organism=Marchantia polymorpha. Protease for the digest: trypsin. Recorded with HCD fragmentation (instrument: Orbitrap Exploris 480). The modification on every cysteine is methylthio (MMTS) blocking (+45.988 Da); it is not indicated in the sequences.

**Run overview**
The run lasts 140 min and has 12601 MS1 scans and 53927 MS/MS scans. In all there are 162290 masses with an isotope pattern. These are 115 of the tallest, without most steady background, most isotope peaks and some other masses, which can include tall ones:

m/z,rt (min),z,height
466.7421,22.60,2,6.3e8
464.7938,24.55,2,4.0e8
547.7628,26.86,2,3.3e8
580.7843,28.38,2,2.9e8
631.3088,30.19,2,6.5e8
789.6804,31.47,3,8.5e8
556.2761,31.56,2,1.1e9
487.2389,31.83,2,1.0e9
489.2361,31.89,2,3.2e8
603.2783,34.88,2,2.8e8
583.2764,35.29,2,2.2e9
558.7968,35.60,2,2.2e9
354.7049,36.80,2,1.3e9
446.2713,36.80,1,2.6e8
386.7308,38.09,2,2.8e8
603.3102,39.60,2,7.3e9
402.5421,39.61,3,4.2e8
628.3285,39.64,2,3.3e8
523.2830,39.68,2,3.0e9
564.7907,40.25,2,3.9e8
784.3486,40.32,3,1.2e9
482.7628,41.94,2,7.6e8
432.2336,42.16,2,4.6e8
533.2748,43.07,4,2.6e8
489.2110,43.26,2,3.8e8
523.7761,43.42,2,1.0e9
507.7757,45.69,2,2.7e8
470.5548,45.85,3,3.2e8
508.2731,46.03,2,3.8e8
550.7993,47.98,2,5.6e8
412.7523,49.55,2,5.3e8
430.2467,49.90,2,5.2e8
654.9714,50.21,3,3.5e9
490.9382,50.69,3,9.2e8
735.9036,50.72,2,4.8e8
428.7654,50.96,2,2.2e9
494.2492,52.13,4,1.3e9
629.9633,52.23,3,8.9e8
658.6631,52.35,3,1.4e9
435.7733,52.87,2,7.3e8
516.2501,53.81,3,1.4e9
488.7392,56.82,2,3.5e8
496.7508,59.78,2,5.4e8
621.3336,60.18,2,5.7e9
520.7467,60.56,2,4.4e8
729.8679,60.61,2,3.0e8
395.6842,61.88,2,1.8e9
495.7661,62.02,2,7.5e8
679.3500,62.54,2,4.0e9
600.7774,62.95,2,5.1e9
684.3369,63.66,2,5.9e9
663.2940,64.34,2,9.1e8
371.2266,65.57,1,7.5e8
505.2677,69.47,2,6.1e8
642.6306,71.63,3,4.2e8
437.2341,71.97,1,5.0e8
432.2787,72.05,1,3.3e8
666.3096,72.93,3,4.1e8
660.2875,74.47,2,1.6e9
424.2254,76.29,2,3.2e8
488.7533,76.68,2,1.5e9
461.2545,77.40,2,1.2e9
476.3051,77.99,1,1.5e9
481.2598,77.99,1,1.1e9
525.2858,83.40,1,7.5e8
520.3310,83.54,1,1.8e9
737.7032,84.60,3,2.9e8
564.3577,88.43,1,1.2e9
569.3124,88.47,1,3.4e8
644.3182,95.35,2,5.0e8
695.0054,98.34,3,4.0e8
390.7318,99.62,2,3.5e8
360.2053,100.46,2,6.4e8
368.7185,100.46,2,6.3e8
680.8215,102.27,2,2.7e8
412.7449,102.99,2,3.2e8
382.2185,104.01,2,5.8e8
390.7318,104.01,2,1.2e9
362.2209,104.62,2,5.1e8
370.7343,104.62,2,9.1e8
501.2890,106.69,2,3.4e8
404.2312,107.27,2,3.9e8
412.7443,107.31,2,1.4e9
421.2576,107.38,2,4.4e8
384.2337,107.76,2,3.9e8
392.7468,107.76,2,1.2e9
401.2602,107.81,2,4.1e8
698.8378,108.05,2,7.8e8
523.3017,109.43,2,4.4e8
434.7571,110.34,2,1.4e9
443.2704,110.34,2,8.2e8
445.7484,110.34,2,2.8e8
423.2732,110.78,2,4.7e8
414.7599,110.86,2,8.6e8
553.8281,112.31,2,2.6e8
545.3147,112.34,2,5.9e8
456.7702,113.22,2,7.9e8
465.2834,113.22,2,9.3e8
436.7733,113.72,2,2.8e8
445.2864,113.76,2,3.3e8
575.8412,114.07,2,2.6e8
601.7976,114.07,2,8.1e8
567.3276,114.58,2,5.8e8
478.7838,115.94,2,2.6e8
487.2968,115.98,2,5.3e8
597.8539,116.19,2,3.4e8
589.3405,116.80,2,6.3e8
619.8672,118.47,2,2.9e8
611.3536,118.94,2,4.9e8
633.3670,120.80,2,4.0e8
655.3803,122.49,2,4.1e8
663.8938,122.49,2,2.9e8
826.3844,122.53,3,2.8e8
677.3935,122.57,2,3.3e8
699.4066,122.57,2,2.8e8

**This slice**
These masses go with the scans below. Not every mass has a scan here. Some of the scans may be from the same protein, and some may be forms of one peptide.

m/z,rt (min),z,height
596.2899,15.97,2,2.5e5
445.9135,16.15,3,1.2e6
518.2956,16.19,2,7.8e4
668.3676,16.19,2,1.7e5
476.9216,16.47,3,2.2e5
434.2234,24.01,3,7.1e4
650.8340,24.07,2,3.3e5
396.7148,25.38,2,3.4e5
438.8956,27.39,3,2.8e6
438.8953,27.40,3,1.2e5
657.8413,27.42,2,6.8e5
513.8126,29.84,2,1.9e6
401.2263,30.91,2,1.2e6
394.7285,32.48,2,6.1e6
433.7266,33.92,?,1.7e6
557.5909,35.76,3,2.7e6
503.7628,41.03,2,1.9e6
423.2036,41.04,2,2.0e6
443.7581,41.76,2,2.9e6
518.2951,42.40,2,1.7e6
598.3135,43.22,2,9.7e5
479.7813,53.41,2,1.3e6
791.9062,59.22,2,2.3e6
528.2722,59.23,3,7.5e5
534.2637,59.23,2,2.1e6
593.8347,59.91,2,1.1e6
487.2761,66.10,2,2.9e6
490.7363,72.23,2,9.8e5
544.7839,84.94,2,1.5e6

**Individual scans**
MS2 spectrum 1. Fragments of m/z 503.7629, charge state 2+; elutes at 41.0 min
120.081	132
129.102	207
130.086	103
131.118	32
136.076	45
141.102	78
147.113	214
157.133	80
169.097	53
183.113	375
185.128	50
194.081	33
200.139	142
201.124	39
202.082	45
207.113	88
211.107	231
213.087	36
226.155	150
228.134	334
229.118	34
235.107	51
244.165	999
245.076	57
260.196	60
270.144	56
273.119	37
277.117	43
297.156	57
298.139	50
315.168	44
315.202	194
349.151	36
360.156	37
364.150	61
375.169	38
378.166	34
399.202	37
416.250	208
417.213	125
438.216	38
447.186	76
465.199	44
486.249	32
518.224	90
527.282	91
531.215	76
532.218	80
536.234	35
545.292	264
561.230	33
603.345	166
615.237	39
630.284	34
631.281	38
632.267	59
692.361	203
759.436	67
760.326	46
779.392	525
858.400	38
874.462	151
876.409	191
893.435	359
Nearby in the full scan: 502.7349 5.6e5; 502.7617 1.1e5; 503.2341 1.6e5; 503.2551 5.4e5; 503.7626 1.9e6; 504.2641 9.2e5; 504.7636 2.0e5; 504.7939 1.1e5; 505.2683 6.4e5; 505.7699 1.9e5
Candidates, best first:
- LNSFETAPK, 99%
From: Oxysterol-binding protein (AXG93_2278s1210, A0A176WI65)
Ion assignments: {"y2": 244.165, "y7": 779.392, "y8": 893.435, "b2": 228.134, "y5": 545.292, "b2-NH3": 211.107, "y1": 147.113, "y4": 416.250, "y1-H2O": 129.102, "y6": 692.361, "y3": 315.202, "y8-NH3": 876.409, "y2-H2O": 226.155, "a2": 200.139, "imm(F)": 120.081, "y1-NH3": 130.086, "y5-H2O": 527.282, "int. SF-CO": 207.113, "int. AP-CO": 141.102, "int. SFE": 364.150, "b3-H2O": 297.156, "int. TAP": 270.144, "int. AP": 169.097, "int. SF": 235.107, "b3-NH3": 298.139, "int. NS": 202.082, "b3": 315.168, "int. SFET": 465.199, "int. FE": 277.117, "y8-H2O(2+)": 438.216, "int. FET-H2O": 360.156, "int. NSF": 349.151, "int. FET": 378.166}

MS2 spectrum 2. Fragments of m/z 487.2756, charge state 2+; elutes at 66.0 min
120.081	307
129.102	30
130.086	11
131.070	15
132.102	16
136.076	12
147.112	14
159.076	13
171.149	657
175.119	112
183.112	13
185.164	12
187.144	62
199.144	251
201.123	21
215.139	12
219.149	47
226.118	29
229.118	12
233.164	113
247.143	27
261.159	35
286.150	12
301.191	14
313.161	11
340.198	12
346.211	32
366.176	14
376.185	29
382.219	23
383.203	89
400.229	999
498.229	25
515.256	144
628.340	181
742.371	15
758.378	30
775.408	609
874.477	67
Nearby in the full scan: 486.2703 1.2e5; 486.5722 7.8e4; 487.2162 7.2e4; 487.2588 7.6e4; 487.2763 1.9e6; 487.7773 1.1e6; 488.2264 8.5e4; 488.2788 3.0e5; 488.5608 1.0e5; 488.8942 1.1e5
Candidates, best first:
- VVFLDPQR, 99%
From: MSP domain-containing protein (Mp_3g16880, A0AAF6B1M1)
Ion assignments: {"y3": 400.229, "a2": 171.149, "y6": 775.408, "imm(F)": 120.081, "b2": 199.144, "y5": 628.340, "y4": 515.256, "int. FL-CO": 233.164, "y1": 175.119, "y3-NH3": 383.203, "y7": 874.477, "int. VF-CO": 219.149, "int. FL": 261.159, "b3": 346.211, "y6-NH3": 758.378, "int. PQ": 226.118, "int. FLD": 376.185, "int. VF": 247.143, "y4-NH3": 498.229, "y3-H2O": 382.219, "int. LD-CO": 201.123, "int. LD": 229.118, "y2-NH3": 286.150}

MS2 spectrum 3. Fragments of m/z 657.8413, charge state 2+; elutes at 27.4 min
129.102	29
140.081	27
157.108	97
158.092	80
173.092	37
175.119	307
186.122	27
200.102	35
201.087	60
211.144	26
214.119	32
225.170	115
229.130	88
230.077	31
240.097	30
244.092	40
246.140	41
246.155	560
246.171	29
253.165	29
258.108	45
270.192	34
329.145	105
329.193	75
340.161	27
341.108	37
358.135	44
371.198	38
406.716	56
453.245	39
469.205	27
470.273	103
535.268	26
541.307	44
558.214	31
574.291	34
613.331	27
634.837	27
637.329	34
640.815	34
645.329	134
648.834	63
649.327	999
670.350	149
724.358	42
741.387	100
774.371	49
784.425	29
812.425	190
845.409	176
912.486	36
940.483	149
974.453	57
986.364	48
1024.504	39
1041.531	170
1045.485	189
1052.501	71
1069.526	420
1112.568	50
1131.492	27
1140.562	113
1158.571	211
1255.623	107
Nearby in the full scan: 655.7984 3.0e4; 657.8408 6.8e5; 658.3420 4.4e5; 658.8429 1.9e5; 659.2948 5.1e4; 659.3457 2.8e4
Candidates, best first:
- RLAEAEAAQEAR, 99%
From: MSP domain-containing protein (Mp_3g16880, A0AAF6B1M1)
Ion assignments: {"precursor-NH3(2+)": 649.327, "y2": 246.155, "b10": 1069.526, "y1": 175.119, "y11": 1158.571, "b8": 812.425, "y10": 1045.485, "y8": 845.409, "a10": 1041.531, "b6": 670.350, "b9": 940.483, "y6": 645.329, "b11": 1140.562, "int. AQE": 329.145, "b4": 470.273, "b7": 741.387, "y1-H2O": 157.108, "y2-NH3": 229.130, "y1-NH3": 158.092, "b10-NH3": 1052.501, "precursor-H2O(2+)": 648.834, "int. AE": 201.087, "y9": 974.453, "b8(2+)": 406.716, "a11": 1112.568, "y7": 774.371, "int. QE": 258.108, "b5": 541.307, "b7-NH3": 724.358, "b4-NH3": 453.245, "b7(2+)": 371.198, "int. AE-CO": 173.092, "a9": 912.486, "int. AQ": 200.102, "b2": 270.192, "y5": 574.291, "int. QE-H2O": 240.097, "b2-NH3": 253.165, "a8": 784.425, "b10(2+)": 535.268}

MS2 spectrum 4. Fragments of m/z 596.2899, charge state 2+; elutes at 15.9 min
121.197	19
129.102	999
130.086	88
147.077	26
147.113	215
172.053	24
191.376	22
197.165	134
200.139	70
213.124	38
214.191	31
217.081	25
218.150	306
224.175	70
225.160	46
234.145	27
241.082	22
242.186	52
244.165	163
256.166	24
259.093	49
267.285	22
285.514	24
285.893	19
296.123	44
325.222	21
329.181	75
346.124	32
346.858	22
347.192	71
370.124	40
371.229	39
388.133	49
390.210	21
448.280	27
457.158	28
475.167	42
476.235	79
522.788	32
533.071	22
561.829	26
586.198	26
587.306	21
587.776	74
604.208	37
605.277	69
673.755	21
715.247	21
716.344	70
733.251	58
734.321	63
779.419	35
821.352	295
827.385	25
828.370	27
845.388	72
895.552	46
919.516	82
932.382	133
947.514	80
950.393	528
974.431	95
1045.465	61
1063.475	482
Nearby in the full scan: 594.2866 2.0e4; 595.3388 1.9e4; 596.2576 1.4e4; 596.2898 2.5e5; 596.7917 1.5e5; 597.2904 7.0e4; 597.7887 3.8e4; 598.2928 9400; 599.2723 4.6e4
Candidates, best first:
- KLESEEEEAK, 99%
From: UBC core domain-containing protein (Mp_4g14440, A0AAF6B9U8)
Ion assignments: {"y1-H2O": 129.102, "y8": 950.393, "y9": 1063.475, "y2": 218.150, "y7": 821.352, "y1": 147.113, "y8-H2O": 932.382, "b8": 974.431, "y1-NH3": 130.086, "y4": 476.235, "y3-H2O": 329.181, "precursor-NH3(2+)": 587.776, "b7": 845.388, "y3": 347.192, "b6": 716.344, "y2-H2O": 200.139, "b2-H2O": 224.175, "y5": 605.277, "y6": 734.321, "b9": 1045.465, "b2": 242.186, "int. EE": 259.093, "int. EEE": 388.133, "b2-NH3": 225.160, "int. ESEE": 475.167, "int. EEE-H2O": 370.124, "b3": 371.229, "int. ESE": 346.124, "a2": 214.191, "int. ES": 217.081, "b7-H2O": 827.385, "int. EE-H2O": 241.082, "b5": 587.306}

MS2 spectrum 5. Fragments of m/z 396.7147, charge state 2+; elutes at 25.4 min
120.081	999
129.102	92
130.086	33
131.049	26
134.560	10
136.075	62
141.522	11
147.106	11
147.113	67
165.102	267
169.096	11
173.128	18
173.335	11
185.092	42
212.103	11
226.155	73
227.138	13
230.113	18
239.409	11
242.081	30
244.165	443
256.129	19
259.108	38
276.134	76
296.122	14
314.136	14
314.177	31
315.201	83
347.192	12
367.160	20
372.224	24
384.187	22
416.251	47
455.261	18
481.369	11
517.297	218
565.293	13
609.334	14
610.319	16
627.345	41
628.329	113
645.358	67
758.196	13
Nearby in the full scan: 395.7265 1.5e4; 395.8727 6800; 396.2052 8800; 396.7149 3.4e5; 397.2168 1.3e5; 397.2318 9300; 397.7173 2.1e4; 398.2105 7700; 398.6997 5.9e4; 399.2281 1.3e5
Candidates, best first:
- FQTTAPK, 99%
From: MSP domain-containing protein (Mp_3g16880, A0AAF6B1M1)
Ion assignments: {"imm(F)": 120.081, "y2": 244.165, "y5": 517.297, "y6-NH3": 628.329, "y1-H2O": 129.102, "y3": 315.201, "b2": 276.134, "y2-H2O": 226.155, "y6": 645.358, "y1": 147.113, "y4": 416.251, "y6-H2O": 627.345, "b2-NH3": 259.108, "y1-NH3": 130.086, "y6-H2O(2+)": 314.177, "int. QT": 230.113, "y2-NH3": 227.138, "int. QT-H2O": 212.103, "int. AP": 169.096}

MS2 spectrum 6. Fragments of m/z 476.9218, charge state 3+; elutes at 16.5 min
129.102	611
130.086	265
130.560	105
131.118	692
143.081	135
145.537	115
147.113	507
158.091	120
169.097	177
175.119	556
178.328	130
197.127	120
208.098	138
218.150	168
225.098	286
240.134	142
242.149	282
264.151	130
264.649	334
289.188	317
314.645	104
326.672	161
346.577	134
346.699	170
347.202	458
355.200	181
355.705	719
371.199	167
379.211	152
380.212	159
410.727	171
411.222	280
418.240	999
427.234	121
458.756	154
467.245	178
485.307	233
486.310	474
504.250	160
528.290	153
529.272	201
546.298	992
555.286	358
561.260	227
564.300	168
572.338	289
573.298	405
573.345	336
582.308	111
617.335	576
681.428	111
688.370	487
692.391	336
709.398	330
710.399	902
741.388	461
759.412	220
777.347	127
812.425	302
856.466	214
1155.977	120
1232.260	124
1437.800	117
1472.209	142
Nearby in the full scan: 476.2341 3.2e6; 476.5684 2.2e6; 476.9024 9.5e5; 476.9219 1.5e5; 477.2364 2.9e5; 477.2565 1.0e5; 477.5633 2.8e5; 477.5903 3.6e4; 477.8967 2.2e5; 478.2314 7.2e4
Candidates, best first:
- KSQQTPAAAQATAR, 99%
From: Hyaluronan/mRNA-binding protein domain-containing protein (Mp_4g04410, A0AAF6B6A8)
Ion assignments: {"y4": 418.240, "y5": 546.298, "y6": 617.335, "y1": 175.119, "y7": 688.370, "b7": 741.388, "y3": 347.202, "b5": 573.298, "b5-H2O": 555.286, "y5-H2O(2+)": 264.649, "b8": 812.425, "y8": 759.412, "y9": 856.466, "y5-NH3": 529.272, "b7(2+)": 371.199, "b6-H2O(2+)": 326.672, "y8(2+)": 380.212, "y5-H2O": 528.290, "int. PAA": 240.134, "y1-NH3": 158.091}

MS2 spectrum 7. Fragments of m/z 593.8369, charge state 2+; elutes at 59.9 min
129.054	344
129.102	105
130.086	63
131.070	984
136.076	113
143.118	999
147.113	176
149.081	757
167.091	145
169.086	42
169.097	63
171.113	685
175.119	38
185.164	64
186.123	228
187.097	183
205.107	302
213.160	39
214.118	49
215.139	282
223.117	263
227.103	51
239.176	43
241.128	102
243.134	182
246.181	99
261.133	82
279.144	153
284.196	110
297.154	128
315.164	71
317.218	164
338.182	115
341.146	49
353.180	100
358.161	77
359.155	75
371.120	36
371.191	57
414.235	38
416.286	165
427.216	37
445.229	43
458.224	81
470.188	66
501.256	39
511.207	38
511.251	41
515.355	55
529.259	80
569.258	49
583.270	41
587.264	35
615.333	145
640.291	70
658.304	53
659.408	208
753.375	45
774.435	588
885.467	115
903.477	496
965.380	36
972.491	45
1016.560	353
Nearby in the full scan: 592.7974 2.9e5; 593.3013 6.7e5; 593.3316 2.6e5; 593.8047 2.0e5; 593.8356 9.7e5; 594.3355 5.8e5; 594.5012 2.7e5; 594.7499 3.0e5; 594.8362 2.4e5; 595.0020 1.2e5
Candidates, best first:
- AVLEDGSVVAVK, 99%
From: Protein kinase domain-containing protein (AXG93_4689s1750, A0A176WKL1)
Ion assignments: {"a2": 143.118, "b2": 171.113, "y8": 774.435, "y9": 903.477, "y10": 1016.560, "int. LE-CO": 215.139, "y7": 659.408, "int. LE": 243.134, "y1": 147.113, "y4": 416.286, "y3": 317.218, "y9-H2O": 885.467, "b3": 284.196, "y1-H2O": 129.102, "y2": 246.181, "int. LED": 358.161, "int. DGSV": 359.155, "int. VL-CO": 185.164, "y1-NH3": 130.086, "y5": 515.355, "b8-H2O": 753.375, "int. VL": 213.160}

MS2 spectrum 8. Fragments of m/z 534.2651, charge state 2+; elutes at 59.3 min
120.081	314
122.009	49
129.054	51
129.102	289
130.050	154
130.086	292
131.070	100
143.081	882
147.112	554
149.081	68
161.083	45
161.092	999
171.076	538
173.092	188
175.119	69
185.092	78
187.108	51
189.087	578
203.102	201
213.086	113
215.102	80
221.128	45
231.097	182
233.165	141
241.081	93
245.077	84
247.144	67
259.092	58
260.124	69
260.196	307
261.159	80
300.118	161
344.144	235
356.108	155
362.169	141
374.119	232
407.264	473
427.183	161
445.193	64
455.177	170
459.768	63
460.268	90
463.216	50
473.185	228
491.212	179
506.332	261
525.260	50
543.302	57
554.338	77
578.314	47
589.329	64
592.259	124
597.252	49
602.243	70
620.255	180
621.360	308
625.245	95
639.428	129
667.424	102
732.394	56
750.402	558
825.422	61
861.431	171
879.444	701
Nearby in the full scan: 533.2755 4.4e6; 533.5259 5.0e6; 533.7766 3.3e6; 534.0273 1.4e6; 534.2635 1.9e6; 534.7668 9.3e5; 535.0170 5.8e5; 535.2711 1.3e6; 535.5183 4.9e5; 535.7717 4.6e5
Candidates, best first:
- STEEDVFIK, 99%
From: Hyaluronan/mRNA-binding protein domain-containing protein (Mp_4g04410, A0AAF6B6A8)
Ion assignments: {"a2": 161.092, "y7": 879.444, "b2": 189.087, "y6": 750.402, "y1": 147.112, "b2-H2O": 171.076, "y3": 407.264, "imm(F)": 120.081, "y5": 621.360, "y2": 260.196, "y1-NH3": 130.086, "y1-H2O": 129.102, "y4": 506.332, "int. EDV": 344.144, "int. EED": 374.119, "int. EEDV": 473.185, "int. TE-CO": 203.102, "int. TE": 231.097, "int. EDVF": 491.212, "y7-H2O": 861.431, "b3-H2O": 300.118, "int. EED-H2O": 356.108, "int. FI-CO": 233.165, "int. DVF": 362.169, "int. TE-H2O": 213.086, "int. EE-H2O": 241.081, "int. ED": 245.077, "int. FI": 261.159, "int. DV": 215.102, "int. VF": 247.144, "int. EE": 259.092, "y6-H2O": 732.394, "int. DV-CO": 187.108, "precursor-H2O(2+)": 525.260}

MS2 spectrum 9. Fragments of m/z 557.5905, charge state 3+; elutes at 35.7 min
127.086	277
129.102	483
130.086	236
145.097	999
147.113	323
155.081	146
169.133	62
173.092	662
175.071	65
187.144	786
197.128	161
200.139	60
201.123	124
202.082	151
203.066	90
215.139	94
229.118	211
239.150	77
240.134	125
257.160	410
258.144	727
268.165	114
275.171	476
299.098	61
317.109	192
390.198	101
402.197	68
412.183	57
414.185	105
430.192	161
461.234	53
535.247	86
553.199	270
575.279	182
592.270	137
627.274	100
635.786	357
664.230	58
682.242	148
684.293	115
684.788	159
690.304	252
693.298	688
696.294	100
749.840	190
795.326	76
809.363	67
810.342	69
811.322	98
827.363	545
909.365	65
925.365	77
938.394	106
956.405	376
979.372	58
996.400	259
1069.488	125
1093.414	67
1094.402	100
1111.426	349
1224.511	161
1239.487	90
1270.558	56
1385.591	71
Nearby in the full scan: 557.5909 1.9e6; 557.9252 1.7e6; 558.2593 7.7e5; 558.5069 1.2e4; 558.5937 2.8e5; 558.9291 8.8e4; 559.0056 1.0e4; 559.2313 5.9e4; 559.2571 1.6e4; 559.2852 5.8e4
Candidates, best first:
- ATIDSNLEHDNADQK, 99%
From: Oxysterol-binding protein (AXG93_2278s1210, A0A176WI65)
Ion assignments: {"a2": 145.097, "int. TI-CO": 187.144, "y2-NH3": 258.144, "y12(2+)": 693.298, "b2": 173.092, "y7": 827.363, "y1-H2O": 129.102, "y2": 275.171, "y2-H2O": 257.160, "y8": 956.405, "y11(2+)": 635.786, "y1": 147.113, "y6": 690.304, "y1-NH3": 130.086, "int. ID": 229.118, "int. DSN": 317.109, "y13(2+)": 749.840, "y5": 575.279, "int. TI-H2O": 197.128, "int. IDSN": 430.192, "y12-NH3(2+)": 684.788, "int. SN": 202.082, "b2-H2O": 155.081, "y10(2+)": 592.270, "y9": 1069.488, "int. ID-CO": 201.123, "y12-H2O(2+)": 684.293, "b3-H2O": 268.165, "y8-H2O": 938.394, "y7(2+)": 414.185, "y3": 390.198, "y11-NH3(2+)": 627.274, "int. TI": 215.139, "int. DS": 203.066, "y9(2+)": 535.247, "y12": 1385.591, "y7-NH3": 810.342, "int. DS-CO": 175.071, "int. DSN-H2O": 299.098, "y11": 1270.558, "y4": 461.234}

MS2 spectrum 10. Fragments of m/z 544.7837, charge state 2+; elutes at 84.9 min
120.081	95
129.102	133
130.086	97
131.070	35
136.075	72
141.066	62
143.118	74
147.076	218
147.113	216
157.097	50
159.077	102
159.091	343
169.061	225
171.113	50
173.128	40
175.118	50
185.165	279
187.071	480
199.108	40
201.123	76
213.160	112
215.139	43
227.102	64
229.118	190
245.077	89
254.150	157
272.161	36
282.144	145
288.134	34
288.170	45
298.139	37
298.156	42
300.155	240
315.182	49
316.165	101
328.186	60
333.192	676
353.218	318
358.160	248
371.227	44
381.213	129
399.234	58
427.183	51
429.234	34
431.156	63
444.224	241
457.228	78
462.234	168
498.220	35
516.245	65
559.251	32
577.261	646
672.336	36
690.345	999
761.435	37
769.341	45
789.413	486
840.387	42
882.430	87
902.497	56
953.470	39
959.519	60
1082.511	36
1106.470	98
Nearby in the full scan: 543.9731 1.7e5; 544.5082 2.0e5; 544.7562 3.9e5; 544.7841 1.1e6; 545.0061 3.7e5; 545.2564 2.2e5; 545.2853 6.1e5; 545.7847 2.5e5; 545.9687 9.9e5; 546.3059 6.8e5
Candidates, best first:
- EGLVIDEWK, 99%
From: MSP domain-containing protein (Mp_3g16880, A0AAF6B1M1)
Ion assignments: {"y5": 690.345, "y2": 333.192, "y4": 577.261, "y6": 789.413, "b2": 187.071, "imm(W)": 159.091, "int. LV-CO": 185.165, "int. IDE": 358.160, "y3-H2O": 444.224, "b3": 300.155, "b2-H2O": 169.061, "y1": 147.113, "int. ID": 229.118, "y3": 462.234, "b3-H2O": 282.144, "y1-H2O": 129.102, "b4-H2O": 381.213, "int. LV": 213.160, "a2": 159.077, "y2-NH3": 316.165, "y1-NH3": 130.086, "int. DE": 245.077, "int. VIDE": 457.228, "int. ID-CO": 201.123, "int. GL-CO": 143.118, "int. DEW": 431.156, "y8": 959.519, "int. VID": 328.186, "y7": 902.497, "int. GL": 171.113, "y2-H2O": 315.182, "y5-H2O": 672.336, "a3": 272.161, "y4-H2O": 559.251}

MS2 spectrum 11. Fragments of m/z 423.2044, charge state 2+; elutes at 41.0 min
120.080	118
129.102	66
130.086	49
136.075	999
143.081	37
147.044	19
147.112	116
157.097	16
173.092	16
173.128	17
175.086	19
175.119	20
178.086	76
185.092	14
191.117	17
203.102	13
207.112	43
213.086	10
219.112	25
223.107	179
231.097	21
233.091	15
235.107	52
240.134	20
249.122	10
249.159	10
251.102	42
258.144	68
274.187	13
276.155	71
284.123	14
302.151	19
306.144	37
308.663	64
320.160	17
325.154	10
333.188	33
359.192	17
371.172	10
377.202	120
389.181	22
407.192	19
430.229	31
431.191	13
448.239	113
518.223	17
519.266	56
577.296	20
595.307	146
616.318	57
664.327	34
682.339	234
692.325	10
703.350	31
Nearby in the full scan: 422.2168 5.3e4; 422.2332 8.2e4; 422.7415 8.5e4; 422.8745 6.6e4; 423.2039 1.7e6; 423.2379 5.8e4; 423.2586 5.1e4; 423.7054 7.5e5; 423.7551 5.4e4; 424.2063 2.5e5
Candidates, best first:
- YSFATEK, 99%
From: Uncharacterized protein (AXG93_3340s1180, A0A176VTT0)
Ion assignments: {"imm(Y)": 136.075, "y6": 682.339, "a2": 223.107, "y5": 595.307, "y3": 377.202, "imm(F)": 120.080, "y1": 147.112, "y4": 448.239, "y2": 276.155, "y2-H2O": 258.144, "y1-H2O": 129.102, "int. SF": 235.107, "y1-NH3": 130.086, "int. SF-CO": 207.112, "b2": 251.102, "int. SFA": 306.144, "y6-H2O": 664.327, "y4-H2O": 430.229, "int. FA": 219.112, "int. TE": 231.097, "y5-H2O": 577.296, "int. SFAT": 407.192, "int. FAT-H2O": 302.151, "int. FA-CO": 191.117, "y3-H2O": 359.192, "int. FAT": 320.160, "int. AT": 173.092, "b2-H2O": 233.091, "int. TE-CO": 203.102, "int. TE-H2O": 213.086}

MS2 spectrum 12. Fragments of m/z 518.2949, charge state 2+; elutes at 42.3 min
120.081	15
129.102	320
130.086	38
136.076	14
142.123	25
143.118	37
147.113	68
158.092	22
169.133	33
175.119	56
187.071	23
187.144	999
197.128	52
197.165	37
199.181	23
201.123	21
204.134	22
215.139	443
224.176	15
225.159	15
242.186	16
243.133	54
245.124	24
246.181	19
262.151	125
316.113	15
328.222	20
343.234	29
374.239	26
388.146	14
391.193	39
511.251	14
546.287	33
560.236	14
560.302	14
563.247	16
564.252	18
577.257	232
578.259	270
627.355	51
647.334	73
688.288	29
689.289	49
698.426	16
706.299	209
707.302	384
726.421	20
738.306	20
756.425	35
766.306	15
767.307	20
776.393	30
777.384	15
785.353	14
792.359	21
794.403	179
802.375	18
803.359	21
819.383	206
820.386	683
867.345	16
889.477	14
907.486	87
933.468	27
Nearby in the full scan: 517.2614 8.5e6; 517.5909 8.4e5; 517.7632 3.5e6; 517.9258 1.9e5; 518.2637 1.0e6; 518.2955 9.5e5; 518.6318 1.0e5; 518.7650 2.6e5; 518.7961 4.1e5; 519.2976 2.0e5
Candidates, best first:
- KLFTGDNLK, 90%
From: Uncharacterized protein (AXG93_3340s1180, A0A176VTT0)
Ion assignments: {"y1-H2O": 129.102, "y7": 794.403, "y8": 907.486, "y6": 647.334, "y1": 147.113, "y1-NH3": 130.086, "y5": 546.287, "b7": 776.393, "y3": 374.239, "b2": 242.186, "b2-NH3": 225.159, "y7-NH3": 777.384, "imm(F)": 120.081, "b2-H2O": 224.176, "b8": 889.477}
Another precursor seems to contribute: TLLEGEESR [z=2] - y1 175.119, b2 215.139, y2 262.151, b3 328.222, y3 391.193, y5 577.257, y6 706.299, y7 819.383

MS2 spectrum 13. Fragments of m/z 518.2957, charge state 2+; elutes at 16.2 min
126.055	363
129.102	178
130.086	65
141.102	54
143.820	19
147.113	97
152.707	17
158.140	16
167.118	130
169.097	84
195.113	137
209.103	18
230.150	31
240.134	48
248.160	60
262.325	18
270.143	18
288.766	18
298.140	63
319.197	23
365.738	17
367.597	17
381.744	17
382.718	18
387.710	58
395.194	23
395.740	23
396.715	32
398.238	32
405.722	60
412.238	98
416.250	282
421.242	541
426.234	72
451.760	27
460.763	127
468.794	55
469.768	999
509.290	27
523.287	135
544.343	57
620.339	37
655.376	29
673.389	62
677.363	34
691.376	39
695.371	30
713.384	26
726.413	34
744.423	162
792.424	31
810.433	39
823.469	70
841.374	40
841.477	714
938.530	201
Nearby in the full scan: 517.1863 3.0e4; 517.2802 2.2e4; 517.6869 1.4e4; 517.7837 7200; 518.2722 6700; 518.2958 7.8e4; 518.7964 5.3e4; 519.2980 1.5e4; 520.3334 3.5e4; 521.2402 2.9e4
Candidates, best first:
- PPPAEKPATK, 99%
From: Hyaluronan/mRNA-binding protein domain-containing protein (Mp_4g04410, A0AAF6B6A8)
Ion assignments: {"y9(2+)": 469.768, "y8": 841.477, "y8(2+)": 421.242, "y4": 416.250, "y9": 938.530, "y1-H2O": 129.102, "y7": 744.423, "b2": 195.113, "int. PPAEK": 523.287, "a2": 167.118, "y9-H2O(2+)": 460.763, "y8-H2O(2+)": 412.238, "y1": 147.113, "int. PA": 169.097, "int. PAEK": 426.234, "y8-H2O": 823.469, "y1-NH3": 130.086, "int. PAE": 298.140, "y6": 673.389, "y2": 248.160, "y5": 544.343, "int. PA-CO": 141.102, "b6": 620.339, "y7-H2O": 726.413, "y4-H2O": 398.238, "y2-H2O": 230.150, "y6-H2O": 655.376, "precursor-H2O(2+)": 509.290, "int. PPAE": 395.194, "y3": 319.197, "int. PAT": 270.143}

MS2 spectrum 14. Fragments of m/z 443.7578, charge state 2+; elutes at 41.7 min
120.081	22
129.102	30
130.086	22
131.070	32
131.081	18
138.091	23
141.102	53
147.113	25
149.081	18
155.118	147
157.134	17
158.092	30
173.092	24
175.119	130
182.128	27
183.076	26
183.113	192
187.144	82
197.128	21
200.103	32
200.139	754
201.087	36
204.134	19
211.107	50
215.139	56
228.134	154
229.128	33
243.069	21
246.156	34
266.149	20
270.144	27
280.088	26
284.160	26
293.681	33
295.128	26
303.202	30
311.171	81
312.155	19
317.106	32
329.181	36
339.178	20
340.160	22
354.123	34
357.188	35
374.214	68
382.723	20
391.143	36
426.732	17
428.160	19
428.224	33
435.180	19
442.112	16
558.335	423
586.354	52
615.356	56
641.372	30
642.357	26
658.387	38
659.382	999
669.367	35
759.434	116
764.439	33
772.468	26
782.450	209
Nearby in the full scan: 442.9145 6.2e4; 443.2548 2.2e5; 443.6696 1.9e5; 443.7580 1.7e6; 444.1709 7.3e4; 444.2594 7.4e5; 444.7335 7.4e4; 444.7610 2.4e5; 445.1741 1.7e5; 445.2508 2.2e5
Candidates, best first:
- NLTLAQAR, 99%
From: Ribosomal protein L7/L12 C-terminal domain-containing protein (AXG93_1217s1330, A0A176VU76)
Ion assignments: {"y6": 659.382, "a2": 200.139, "y5": 558.335, "b2": 228.134, "y1": 175.119, "int. LT-CO": 187.144, "b3-H2O": 311.171, "y3": 374.214, "int. LT": 215.139, "b2-NH3": 211.107, "b3": 329.181, "y3-NH3": 357.188, "y2": 246.156, "y4-NH3": 428.224, "y2-NH3": 229.128, "int. AQ": 200.103, "y1-NH3": 158.092, "y7": 772.468, "y6-NH3": 642.357, "int. LT-H2O": 197.128, "b3-NH3": 312.155}

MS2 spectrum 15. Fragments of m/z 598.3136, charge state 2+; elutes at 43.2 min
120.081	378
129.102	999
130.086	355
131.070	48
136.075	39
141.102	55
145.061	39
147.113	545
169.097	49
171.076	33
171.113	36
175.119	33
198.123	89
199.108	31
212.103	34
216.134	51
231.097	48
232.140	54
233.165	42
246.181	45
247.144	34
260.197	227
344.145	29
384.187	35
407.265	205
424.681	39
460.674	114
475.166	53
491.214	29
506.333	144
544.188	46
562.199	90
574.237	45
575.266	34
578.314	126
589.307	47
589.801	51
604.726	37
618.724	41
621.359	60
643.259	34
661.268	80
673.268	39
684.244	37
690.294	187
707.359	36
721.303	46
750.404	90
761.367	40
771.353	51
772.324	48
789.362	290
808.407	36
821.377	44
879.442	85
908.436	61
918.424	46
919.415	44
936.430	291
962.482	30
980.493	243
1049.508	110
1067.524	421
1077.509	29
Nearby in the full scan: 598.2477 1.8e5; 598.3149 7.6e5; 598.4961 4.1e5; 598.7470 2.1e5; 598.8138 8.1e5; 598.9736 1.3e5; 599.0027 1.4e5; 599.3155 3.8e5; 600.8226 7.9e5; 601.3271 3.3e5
Relative to scan 8, this peptide measures about 128.10 Da heavier. Recurring here: that scan's y1, y2, y3, y4, y5, y6 and y7.
Candidates, best first:
- KSTEEDVFIK, 99%
From: Hyaluronan/mRNA-binding protein domain-containing protein (Mp_4g04410, A0AAF6B6A8)
Ion assignments: {"y1-H2O": 129.102, "y1": 147.113, "y9": 1067.524, "imm(F)": 120.081, "y1-NH3": 130.086, "b8": 936.430, "b7": 789.362, "y8": 980.493, "y2": 260.197, "y3": 407.265, "b6": 690.294, "y4": 506.333, "b9": 1049.508, "y6": 750.404, "b2-H2O": 198.123, "y7": 879.442, "a8": 908.436, "y5": 621.359, "int. TEED": 475.166, "precursor-NH3(2+)": 589.801, "b7-H2O": 771.353, "b2": 216.134, "int. TE": 231.097, "precursor-H2O(2+)": 589.307, "b8-H2O": 918.424, "a7": 761.367, "b6-NH3": 673.268, "int. VF": 247.144, "b5": 575.266, "b2-NH3": 199.108, "y8-H2O": 962.482, "int. EDV": 344.145, "int. EDVF": 491.214}

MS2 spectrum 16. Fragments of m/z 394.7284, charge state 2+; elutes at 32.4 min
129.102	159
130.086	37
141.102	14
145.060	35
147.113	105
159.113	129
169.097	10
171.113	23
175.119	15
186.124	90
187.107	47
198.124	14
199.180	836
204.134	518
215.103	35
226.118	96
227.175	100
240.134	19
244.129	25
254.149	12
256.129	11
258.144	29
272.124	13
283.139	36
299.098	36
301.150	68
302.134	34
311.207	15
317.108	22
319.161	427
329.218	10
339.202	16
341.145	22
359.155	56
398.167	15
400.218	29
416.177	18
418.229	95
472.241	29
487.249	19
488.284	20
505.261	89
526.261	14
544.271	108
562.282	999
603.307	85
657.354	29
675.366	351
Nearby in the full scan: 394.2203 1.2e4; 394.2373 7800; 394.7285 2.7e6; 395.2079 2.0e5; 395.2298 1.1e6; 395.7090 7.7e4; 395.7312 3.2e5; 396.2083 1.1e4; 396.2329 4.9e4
Candidates, best first:
- IIGSVDGK, 99%
From: Uncharacterized protein (AXG93_3340s1180, A0A176VTT0)
Ion assignments: {"y6": 562.282, "a2": 199.180, "y2": 204.134, "y3": 319.161, "y7": 675.366, "y1-H2O": 129.102, "y6-H2O": 544.271, "y1": 147.113, "b2": 227.175, "y4": 418.229, "y2-H2O": 186.124, "y5": 505.261, "y3-H2O": 301.150, "int. GSVD": 359.155, "y2-NH3": 187.107, "y1-NH3": 130.086, "int. GS": 145.060, "int. VD": 215.103, "y3-NH3": 302.134, "int. IGS": 258.144, "y4-H2O": 400.218, "y7-H2O": 657.354, "y5-H2O(2+)": 244.129, "int. IG": 171.113, "y5-H2O": 487.249, "int. IGS-H2O": 240.134, "int. VDG": 272.124}

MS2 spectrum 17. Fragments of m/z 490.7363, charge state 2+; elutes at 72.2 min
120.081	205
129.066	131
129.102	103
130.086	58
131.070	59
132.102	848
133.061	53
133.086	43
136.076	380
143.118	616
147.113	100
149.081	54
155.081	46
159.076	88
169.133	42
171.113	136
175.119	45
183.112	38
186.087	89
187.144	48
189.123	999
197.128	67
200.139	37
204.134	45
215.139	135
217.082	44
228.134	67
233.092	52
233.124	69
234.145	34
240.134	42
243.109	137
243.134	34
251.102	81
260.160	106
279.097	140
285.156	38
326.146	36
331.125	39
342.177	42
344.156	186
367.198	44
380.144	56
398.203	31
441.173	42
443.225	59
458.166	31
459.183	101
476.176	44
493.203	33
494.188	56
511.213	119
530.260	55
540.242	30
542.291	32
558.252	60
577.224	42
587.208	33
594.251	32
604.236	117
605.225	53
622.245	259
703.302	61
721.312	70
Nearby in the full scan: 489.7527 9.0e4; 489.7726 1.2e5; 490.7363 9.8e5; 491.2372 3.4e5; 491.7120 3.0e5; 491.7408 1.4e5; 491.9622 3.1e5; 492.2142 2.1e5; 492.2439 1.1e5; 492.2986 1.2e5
Candidates, best first:
- YDTGGQVAGL, 99%
From: Uncharacterized protein (AXG93_3340s1180, A0A176VTT0)
Ion assignments: {"y2": 189.123, "y1": 132.102, "imm(Y)": 136.076, "b6": 622.245, "int. TGGQ": 344.156, "b2": 279.097, "int. GGQ": 243.109, "y2-H2O": 171.113, "int. AG": 129.066, "b6-H2O": 604.236, "y3": 260.160, "int. GQ": 186.087, "int. TG": 159.076, "a2": 251.102, "b7": 721.312, "int. QV": 228.134, "b7-H2O": 703.302, "b3": 380.144, "b5": 494.188, "b6-NH3": 605.225, "int. DT": 217.082, "b5-H2O": 476.176, "int. GGQV": 342.177, "int. DTGG": 331.125, "int. GQV": 285.156, "int. QV-CO": 200.139, "a6": 594.251}

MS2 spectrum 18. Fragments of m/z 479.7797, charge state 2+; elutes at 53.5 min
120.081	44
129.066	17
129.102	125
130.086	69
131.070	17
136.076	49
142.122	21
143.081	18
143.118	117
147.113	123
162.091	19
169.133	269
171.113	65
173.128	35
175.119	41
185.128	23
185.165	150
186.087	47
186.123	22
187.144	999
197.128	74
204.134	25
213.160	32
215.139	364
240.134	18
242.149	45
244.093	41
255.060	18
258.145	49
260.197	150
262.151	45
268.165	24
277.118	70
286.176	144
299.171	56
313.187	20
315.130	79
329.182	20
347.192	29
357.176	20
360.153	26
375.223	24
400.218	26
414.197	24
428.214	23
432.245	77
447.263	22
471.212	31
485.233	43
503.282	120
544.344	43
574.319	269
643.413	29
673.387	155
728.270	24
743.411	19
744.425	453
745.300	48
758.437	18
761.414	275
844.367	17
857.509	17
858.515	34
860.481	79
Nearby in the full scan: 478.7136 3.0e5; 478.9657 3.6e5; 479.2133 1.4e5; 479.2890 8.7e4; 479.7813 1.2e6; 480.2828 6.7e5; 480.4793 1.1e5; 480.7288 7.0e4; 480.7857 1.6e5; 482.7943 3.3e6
Candidates, best first:
- TLAVAAGDLK, 99%
From: Uncharacterized protein (AXG93_3340s1180, A0A176VTT0)
Ion assignments: {"a2": 187.144, "y8": 744.425, "b2": 215.139, "y6": 574.319, "y7": 673.387, "y2": 260.197, "b3": 286.176, "y1-H2O": 129.102, "y1": 147.113, "y5": 503.282, "int. AV-CO": 143.118, "int. AAGD": 315.130, "y4": 432.245, "b2-H2O": 197.128, "y1-NH3": 130.086, "int. AV": 171.113, "int. VAAG": 299.171, "int. AVA": 242.149, "int. AGD": 244.093, "y3": 375.223, "b3-H2O": 268.165, "int. LA": 185.128, "int. AGDL": 357.176, "int. AVAA": 313.187, "int. AA": 143.081, "int. AG": 129.066, "y9": 857.509}

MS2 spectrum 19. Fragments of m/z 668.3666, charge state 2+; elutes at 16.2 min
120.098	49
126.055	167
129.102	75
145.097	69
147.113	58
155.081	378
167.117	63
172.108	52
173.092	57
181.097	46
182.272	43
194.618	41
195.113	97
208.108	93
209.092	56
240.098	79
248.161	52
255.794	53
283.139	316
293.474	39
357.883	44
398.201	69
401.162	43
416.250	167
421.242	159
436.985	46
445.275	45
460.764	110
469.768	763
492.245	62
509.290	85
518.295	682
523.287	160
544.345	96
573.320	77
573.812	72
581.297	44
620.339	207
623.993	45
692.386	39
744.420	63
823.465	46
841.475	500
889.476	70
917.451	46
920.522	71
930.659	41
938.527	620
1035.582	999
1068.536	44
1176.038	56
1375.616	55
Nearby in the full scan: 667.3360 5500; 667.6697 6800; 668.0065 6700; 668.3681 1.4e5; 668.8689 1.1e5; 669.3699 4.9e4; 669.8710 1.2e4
Against scan 13, the neutral mass is about 300.14 Da heavier. The two peak together, so the shorter may have broken off the longer in the ion source. Shared peaks include scan 13's y2, y4, y5, y7, y8, y8(2+), y9 and y9(2+).
Candidates, best first:
- ATQPPPAEKPATK, 99%
From: Hyaluronan/mRNA-binding protein domain-containing protein (Mp_4g04410, A0AAF6B6A8)
Ion assignments: {"y10": 1035.582, "y9(2+)": 469.768, "y10(2+)": 518.295, "y9": 938.527, "y8": 841.475, "b2-H2O": 155.081, "b3-H2O": 283.139, "int. PPPAEK": 620.339, "y4": 416.250, "int. PPAEK": 523.287, "y8(2+)": 421.242, "y9-H2O(2+)": 460.764, "int. PP": 195.113, "y5": 544.345, "y10-H2O(2+)": 509.290, "y11-H2O(2+)": 573.320, "y1-H2O": 129.102, "y11-NH3(2+)": 573.812, "y9-H2O": 920.522, "a2": 145.097, "b4": 398.201, "int. PP-CO": 167.117, "y7": 744.420, "int. PPPAE": 492.245, "y1": 147.113, "b2": 173.092, "y2": 248.161, "y8-H2O": 823.465}

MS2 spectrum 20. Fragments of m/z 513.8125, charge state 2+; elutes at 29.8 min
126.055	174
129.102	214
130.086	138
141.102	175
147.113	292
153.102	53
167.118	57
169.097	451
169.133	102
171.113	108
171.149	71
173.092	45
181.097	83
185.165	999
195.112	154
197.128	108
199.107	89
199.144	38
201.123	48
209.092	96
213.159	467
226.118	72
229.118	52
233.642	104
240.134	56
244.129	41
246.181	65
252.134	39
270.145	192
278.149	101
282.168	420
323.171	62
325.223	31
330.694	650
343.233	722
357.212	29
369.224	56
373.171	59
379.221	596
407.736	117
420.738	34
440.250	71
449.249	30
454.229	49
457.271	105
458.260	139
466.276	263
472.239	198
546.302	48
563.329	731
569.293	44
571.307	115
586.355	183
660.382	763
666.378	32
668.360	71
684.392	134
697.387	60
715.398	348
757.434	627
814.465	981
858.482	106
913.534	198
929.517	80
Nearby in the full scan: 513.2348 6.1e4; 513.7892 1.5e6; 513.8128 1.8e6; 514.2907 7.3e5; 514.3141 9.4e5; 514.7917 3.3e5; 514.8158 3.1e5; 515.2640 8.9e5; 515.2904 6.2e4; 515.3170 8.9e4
Candidates, best first:
- IVVEKDPVK, 99%
From: Photosystem I P700 chlorophyll a apoprotein A1 (psaA, P06406)
Ion assignments: {"a2": 185.165, "y7": 814.465, "y3": 343.233, "b2": 213.159, "y6": 715.398, "y1": 147.113, "y1-H2O": 129.102, "int. VEKD": 472.239, "y8": 913.534, "y5": 586.355, "y4": 458.260, "y1-NH3": 130.086, "b6": 684.392, "y7(2+)": 407.736, "y8(2+)": 457.271, "y4-H2O": 440.250, "y2": 246.181, "y6-H2O": 697.387, "int. EKD": 373.171, "b6-H2O": 666.378, "y3-H2O": 325.223, "int. VEK": 357.212}

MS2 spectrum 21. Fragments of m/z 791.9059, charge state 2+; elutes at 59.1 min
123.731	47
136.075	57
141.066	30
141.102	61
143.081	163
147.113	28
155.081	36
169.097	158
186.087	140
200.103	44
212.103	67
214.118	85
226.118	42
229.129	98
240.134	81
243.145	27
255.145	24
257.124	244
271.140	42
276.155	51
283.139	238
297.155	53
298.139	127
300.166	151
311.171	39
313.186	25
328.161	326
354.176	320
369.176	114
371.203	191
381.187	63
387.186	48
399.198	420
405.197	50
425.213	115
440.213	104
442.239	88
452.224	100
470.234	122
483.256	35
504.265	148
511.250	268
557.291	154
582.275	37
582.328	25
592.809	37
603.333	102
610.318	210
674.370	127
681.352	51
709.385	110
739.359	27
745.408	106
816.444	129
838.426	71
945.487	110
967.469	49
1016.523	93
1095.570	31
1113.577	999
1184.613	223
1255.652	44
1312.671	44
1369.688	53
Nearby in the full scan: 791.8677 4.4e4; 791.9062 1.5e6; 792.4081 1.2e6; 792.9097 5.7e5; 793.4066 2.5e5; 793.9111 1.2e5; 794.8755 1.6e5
Candidates, best first:
- AAAGGAAPAEAAAVVEEK, 99%
From: Ribosomal protein L7/L12 C-terminal domain-containing protein (AXG93_1217s1330, A0A176VU76)
Ion assignments: {"y11": 1113.577, "b6": 399.198, "b5": 328.161, "int. PAEAAA": 511.250, "int. AAGG": 257.124, "y12": 1184.613, "a6": 371.203, "b2": 143.081, "int. AP": 169.097, "y11(2+)": 557.291, "a5": 300.166, "y4": 504.265, "int. AGG": 186.087, "y8": 816.444, "y6": 674.370, "int. PAE": 298.139, "b7": 470.234, "int. APAE": 369.176, "y9": 945.487, "y7": 745.408, "int. PAEAA": 440.213, "y5": 603.333, "b7-H2O": 452.224, "y10": 1016.523, "a7": 442.239, "b3": 214.118, "int. AAP": 240.134, "b6-H2O": 381.187, "int. AP-CO": 141.102, "int. GAAP": 297.155, "y15": 1369.688, "y2": 276.155, "y3": 405.197, "y3-H2O": 387.186, "int. AAG": 200.103, "y13": 1255.652, "y14": 1312.671, "b4": 271.140, "int. AAPA": 311.171, "y12(2+)": 592.809, "y11-H2O": 1095.570, "y1": 147.113, "a4": 243.145, "int. AAAV": 313.186}

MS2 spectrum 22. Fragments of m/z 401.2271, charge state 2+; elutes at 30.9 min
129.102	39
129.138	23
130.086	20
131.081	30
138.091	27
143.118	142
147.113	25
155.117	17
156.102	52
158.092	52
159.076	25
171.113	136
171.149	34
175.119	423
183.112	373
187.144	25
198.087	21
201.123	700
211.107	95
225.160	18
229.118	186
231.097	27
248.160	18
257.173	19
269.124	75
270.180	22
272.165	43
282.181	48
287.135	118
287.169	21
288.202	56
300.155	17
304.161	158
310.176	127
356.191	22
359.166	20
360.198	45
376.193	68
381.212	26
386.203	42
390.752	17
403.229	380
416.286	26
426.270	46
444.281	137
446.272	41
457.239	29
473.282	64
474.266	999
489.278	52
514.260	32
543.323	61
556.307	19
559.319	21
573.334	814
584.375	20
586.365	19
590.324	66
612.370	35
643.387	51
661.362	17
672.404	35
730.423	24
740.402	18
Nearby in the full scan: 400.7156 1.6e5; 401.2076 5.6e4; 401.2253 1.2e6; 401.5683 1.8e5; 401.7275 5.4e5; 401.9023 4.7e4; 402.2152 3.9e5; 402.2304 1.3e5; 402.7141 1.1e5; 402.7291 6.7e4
Candidates, best first:
- EVVAVER, 99%
From: MSP domain-containing protein (Mp_3g16880, A0AAF6B1M1)
Ion assignments: {"y4": 474.266, "y5": 573.334, "a2": 201.123, "y1": 175.119, "y3": 403.229, "b2": 229.118, "y2": 304.161, "int. VA-CO": 143.118, "int. VA": 171.113, "b3-H2O": 310.176, "y2-NH3": 287.135, "b2-H2O": 211.107, "y1-NH3": 158.092, "y3-NH3": 386.203, "y6": 672.404, "y4-NH3": 457.239, "b4-H2O": 381.212, "int. VVA": 270.180, "y5(2+)": 287.169, "y5-NH3": 556.307, "int. AVE": 300.155}

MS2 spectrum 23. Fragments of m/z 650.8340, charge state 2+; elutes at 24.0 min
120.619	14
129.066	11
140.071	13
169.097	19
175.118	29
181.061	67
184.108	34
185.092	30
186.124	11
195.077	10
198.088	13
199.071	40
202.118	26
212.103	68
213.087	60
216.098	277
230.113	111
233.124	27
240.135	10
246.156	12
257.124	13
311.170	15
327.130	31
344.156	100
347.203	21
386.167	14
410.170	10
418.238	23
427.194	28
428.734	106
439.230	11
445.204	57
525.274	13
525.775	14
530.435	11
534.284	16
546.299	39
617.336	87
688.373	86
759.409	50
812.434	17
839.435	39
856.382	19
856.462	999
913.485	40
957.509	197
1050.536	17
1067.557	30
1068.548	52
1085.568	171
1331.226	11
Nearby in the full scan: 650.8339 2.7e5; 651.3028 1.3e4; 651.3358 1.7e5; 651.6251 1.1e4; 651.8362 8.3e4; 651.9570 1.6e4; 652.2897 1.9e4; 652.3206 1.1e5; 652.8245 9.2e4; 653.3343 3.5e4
Relative to scan 6, this peptide measures about 128.09 Da lighter. Shared peaks include that scan's y1, y3, y4, y5, y6, y7, y8 and y9. Shifted by that mass: scan 6's b5 to 445.204 (b4 here).
Candidates, best first:
- SQQTPAAAQATAR, 99%
From: Hyaluronan/mRNA-binding protein domain-containing protein (Mp_4g04410, A0AAF6B6A8)
Ion assignments: {"y9": 856.462, "b2": 216.098, "y10": 957.509, "y11": 1085.568, "int. QT": 230.113, "y9(2+)": 428.734, "b3": 344.156, "y6": 617.336, "y7": 688.373, "int. QT-H2O": 212.103, "b4": 445.204, "y11-NH3": 1068.548, "y8": 759.409, "b2-NH3": 199.071, "y9-NH3": 839.435, "y5": 546.299, "b3-NH3": 327.130, "y11-H2O": 1067.557, "y1": 175.118, "b4-H2O": 427.194, "int. QT-CO": 202.118, "y4": 418.238, "y3": 347.203, "int. PA": 169.097, "y11-H2O(2+)": 534.284, "int. PAAA": 311.170, "int. QQ": 257.124, "b2-H2O": 198.088, "y2": 246.156, "int. PAAAQ": 439.230, "int. PAA": 240.135}

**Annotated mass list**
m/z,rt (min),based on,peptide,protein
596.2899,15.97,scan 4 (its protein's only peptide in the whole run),KLESEEEEAK,UBC core domain-containing protein (A0AAF6B9U8) (rests on one peptide)
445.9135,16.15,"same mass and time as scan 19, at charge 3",ATQPPPAEKPATK,Hyaluronan/mRNA-binding protein domain-containing protein (A0AAF6B6A8)
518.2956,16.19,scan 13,PPPAEKPATK,Hyaluronan/mRNA-binding protein domain-containing protein (A0AAF6B6A8)
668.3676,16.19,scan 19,ATQPPPAEKPATK,Hyaluronan/mRNA-binding protein domain-containing protein (A0AAF6B6A8)
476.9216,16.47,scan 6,KSQQTPAAAQATAR,Hyaluronan/mRNA-binding protein domain-containing protein (A0AAF6B6A8)
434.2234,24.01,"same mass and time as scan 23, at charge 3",SQQTPAAAQATAR,Hyaluronan/mRNA-binding protein domain-containing protein (A0AAF6B6A8)
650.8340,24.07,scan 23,SQQTPAAAQATAR,Hyaluronan/mRNA-binding protein domain-containing protein (A0AAF6B6A8)
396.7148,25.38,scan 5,FQTTAPK,MSP domain-containing protein (A0AAF6B1M1)
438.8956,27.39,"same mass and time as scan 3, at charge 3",RLAEAEAAQEAR,MSP domain-containing protein (A0AAF6B1M1)
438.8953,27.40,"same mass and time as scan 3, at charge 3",RLAEAEAAQEAR,MSP domain-containing protein (A0AAF6B1M1)
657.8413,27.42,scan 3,RLAEAEAAQEAR,MSP domain-containing protein (A0AAF6B1M1)
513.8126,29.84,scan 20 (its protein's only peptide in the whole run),IVVEKDPVK,psaA (rests on one peptide)
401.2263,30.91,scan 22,EVVAVER,MSP domain-containing protein (A0AAF6B1M1)
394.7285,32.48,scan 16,IIGSVDGK,Uncharacterized protein (A0A176VTT0)
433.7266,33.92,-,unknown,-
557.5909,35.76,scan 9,ATIDSNLEHDNADQK,Oxysterol-binding protein (A0A176WI65)
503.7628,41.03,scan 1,LNSFETAPK,Oxysterol-binding protein (A0A176WI65)
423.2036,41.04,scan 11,YSFATEK,Uncharacterized protein (A0A176VTT0)
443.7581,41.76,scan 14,NLTLAQAR,Ribosomal protein L7/L12 C-terminal domain-containing protein (A0A176VU76)
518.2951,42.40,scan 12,KLFTGDNLK,Uncharacterized protein (A0A176VTT0)
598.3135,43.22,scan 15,KSTEEDVFIK,Hyaluronan/mRNA-binding protein domain-containing protein (A0AAF6B6A8)
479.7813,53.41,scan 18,TLAVAAGDLK,Uncharacterized protein (A0A176VTT0)
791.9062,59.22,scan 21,AAAGGAAPAEAAAVVEEK,Ribosomal protein L7/L12 C-terminal domain-containing protein (A0A176VU76)
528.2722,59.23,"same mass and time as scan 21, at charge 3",AAAGGAAPAEAAAVVEEK,Ribosomal protein L7/L12 C-terminal domain-containing protein (A0A176VU76)
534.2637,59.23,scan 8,STEEDVFIK,Hyaluronan/mRNA-binding protein domain-containing protein (A0AAF6B6A8)
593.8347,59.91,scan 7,AVLEDGSVVAVK,Protein kinase domain-containing protein (A0A176WKL1)
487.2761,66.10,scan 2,VVFLDPQR,MSP domain-containing protein (A0AAF6B1M1)
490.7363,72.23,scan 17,YDTGGQVAGL,Uncharacterized protein (A0A176VTT0)
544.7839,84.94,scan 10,EGLVIDEWK,MSP domain-containing protein (A0AAF6B1M1)

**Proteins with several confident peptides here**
- Scans 1 and 9: 2 peptides of Oxysterol-binding protein (AXG93_2278s1210, A0A176WI65). These scans cover residues 429-437 and 519-533 of its 564 residues.
- Scans 2, 3, 5, 10 and 22: 5 peptides of MSP domain-containing protein (Mp_3g16880, A0AAF6B1M1). These scans cover residues 109-115, 178-184, 188-195, 207-218 and 233-241 of its 258 residues.
- Scans 6, 8, 13, 15, 19 and 23: 6 peptides of Hyaluronan/mRNA-binding protein domain-containing protein (Mp_4g04410, A0AAF6B6A8). These scans cover residues 25-51 and 314-323 of its 419 residues.
- Scans 11, 12, 16, 17 and 18: 5 peptides of Uncharacterized protein (AXG93_3340s1180, A0A176VTT0). These scans cover residues 27-46, 248-254, 288-296 and 322-329 of its 346 residues.
- Scans 14 and 21: 2 peptides of Ribosomal protein L7/L12 C-terminal domain-containing protein (AXG93_1217s1330, A0A176VU76). These scans cover residues 78-85 and 106-123 of its 221 residues.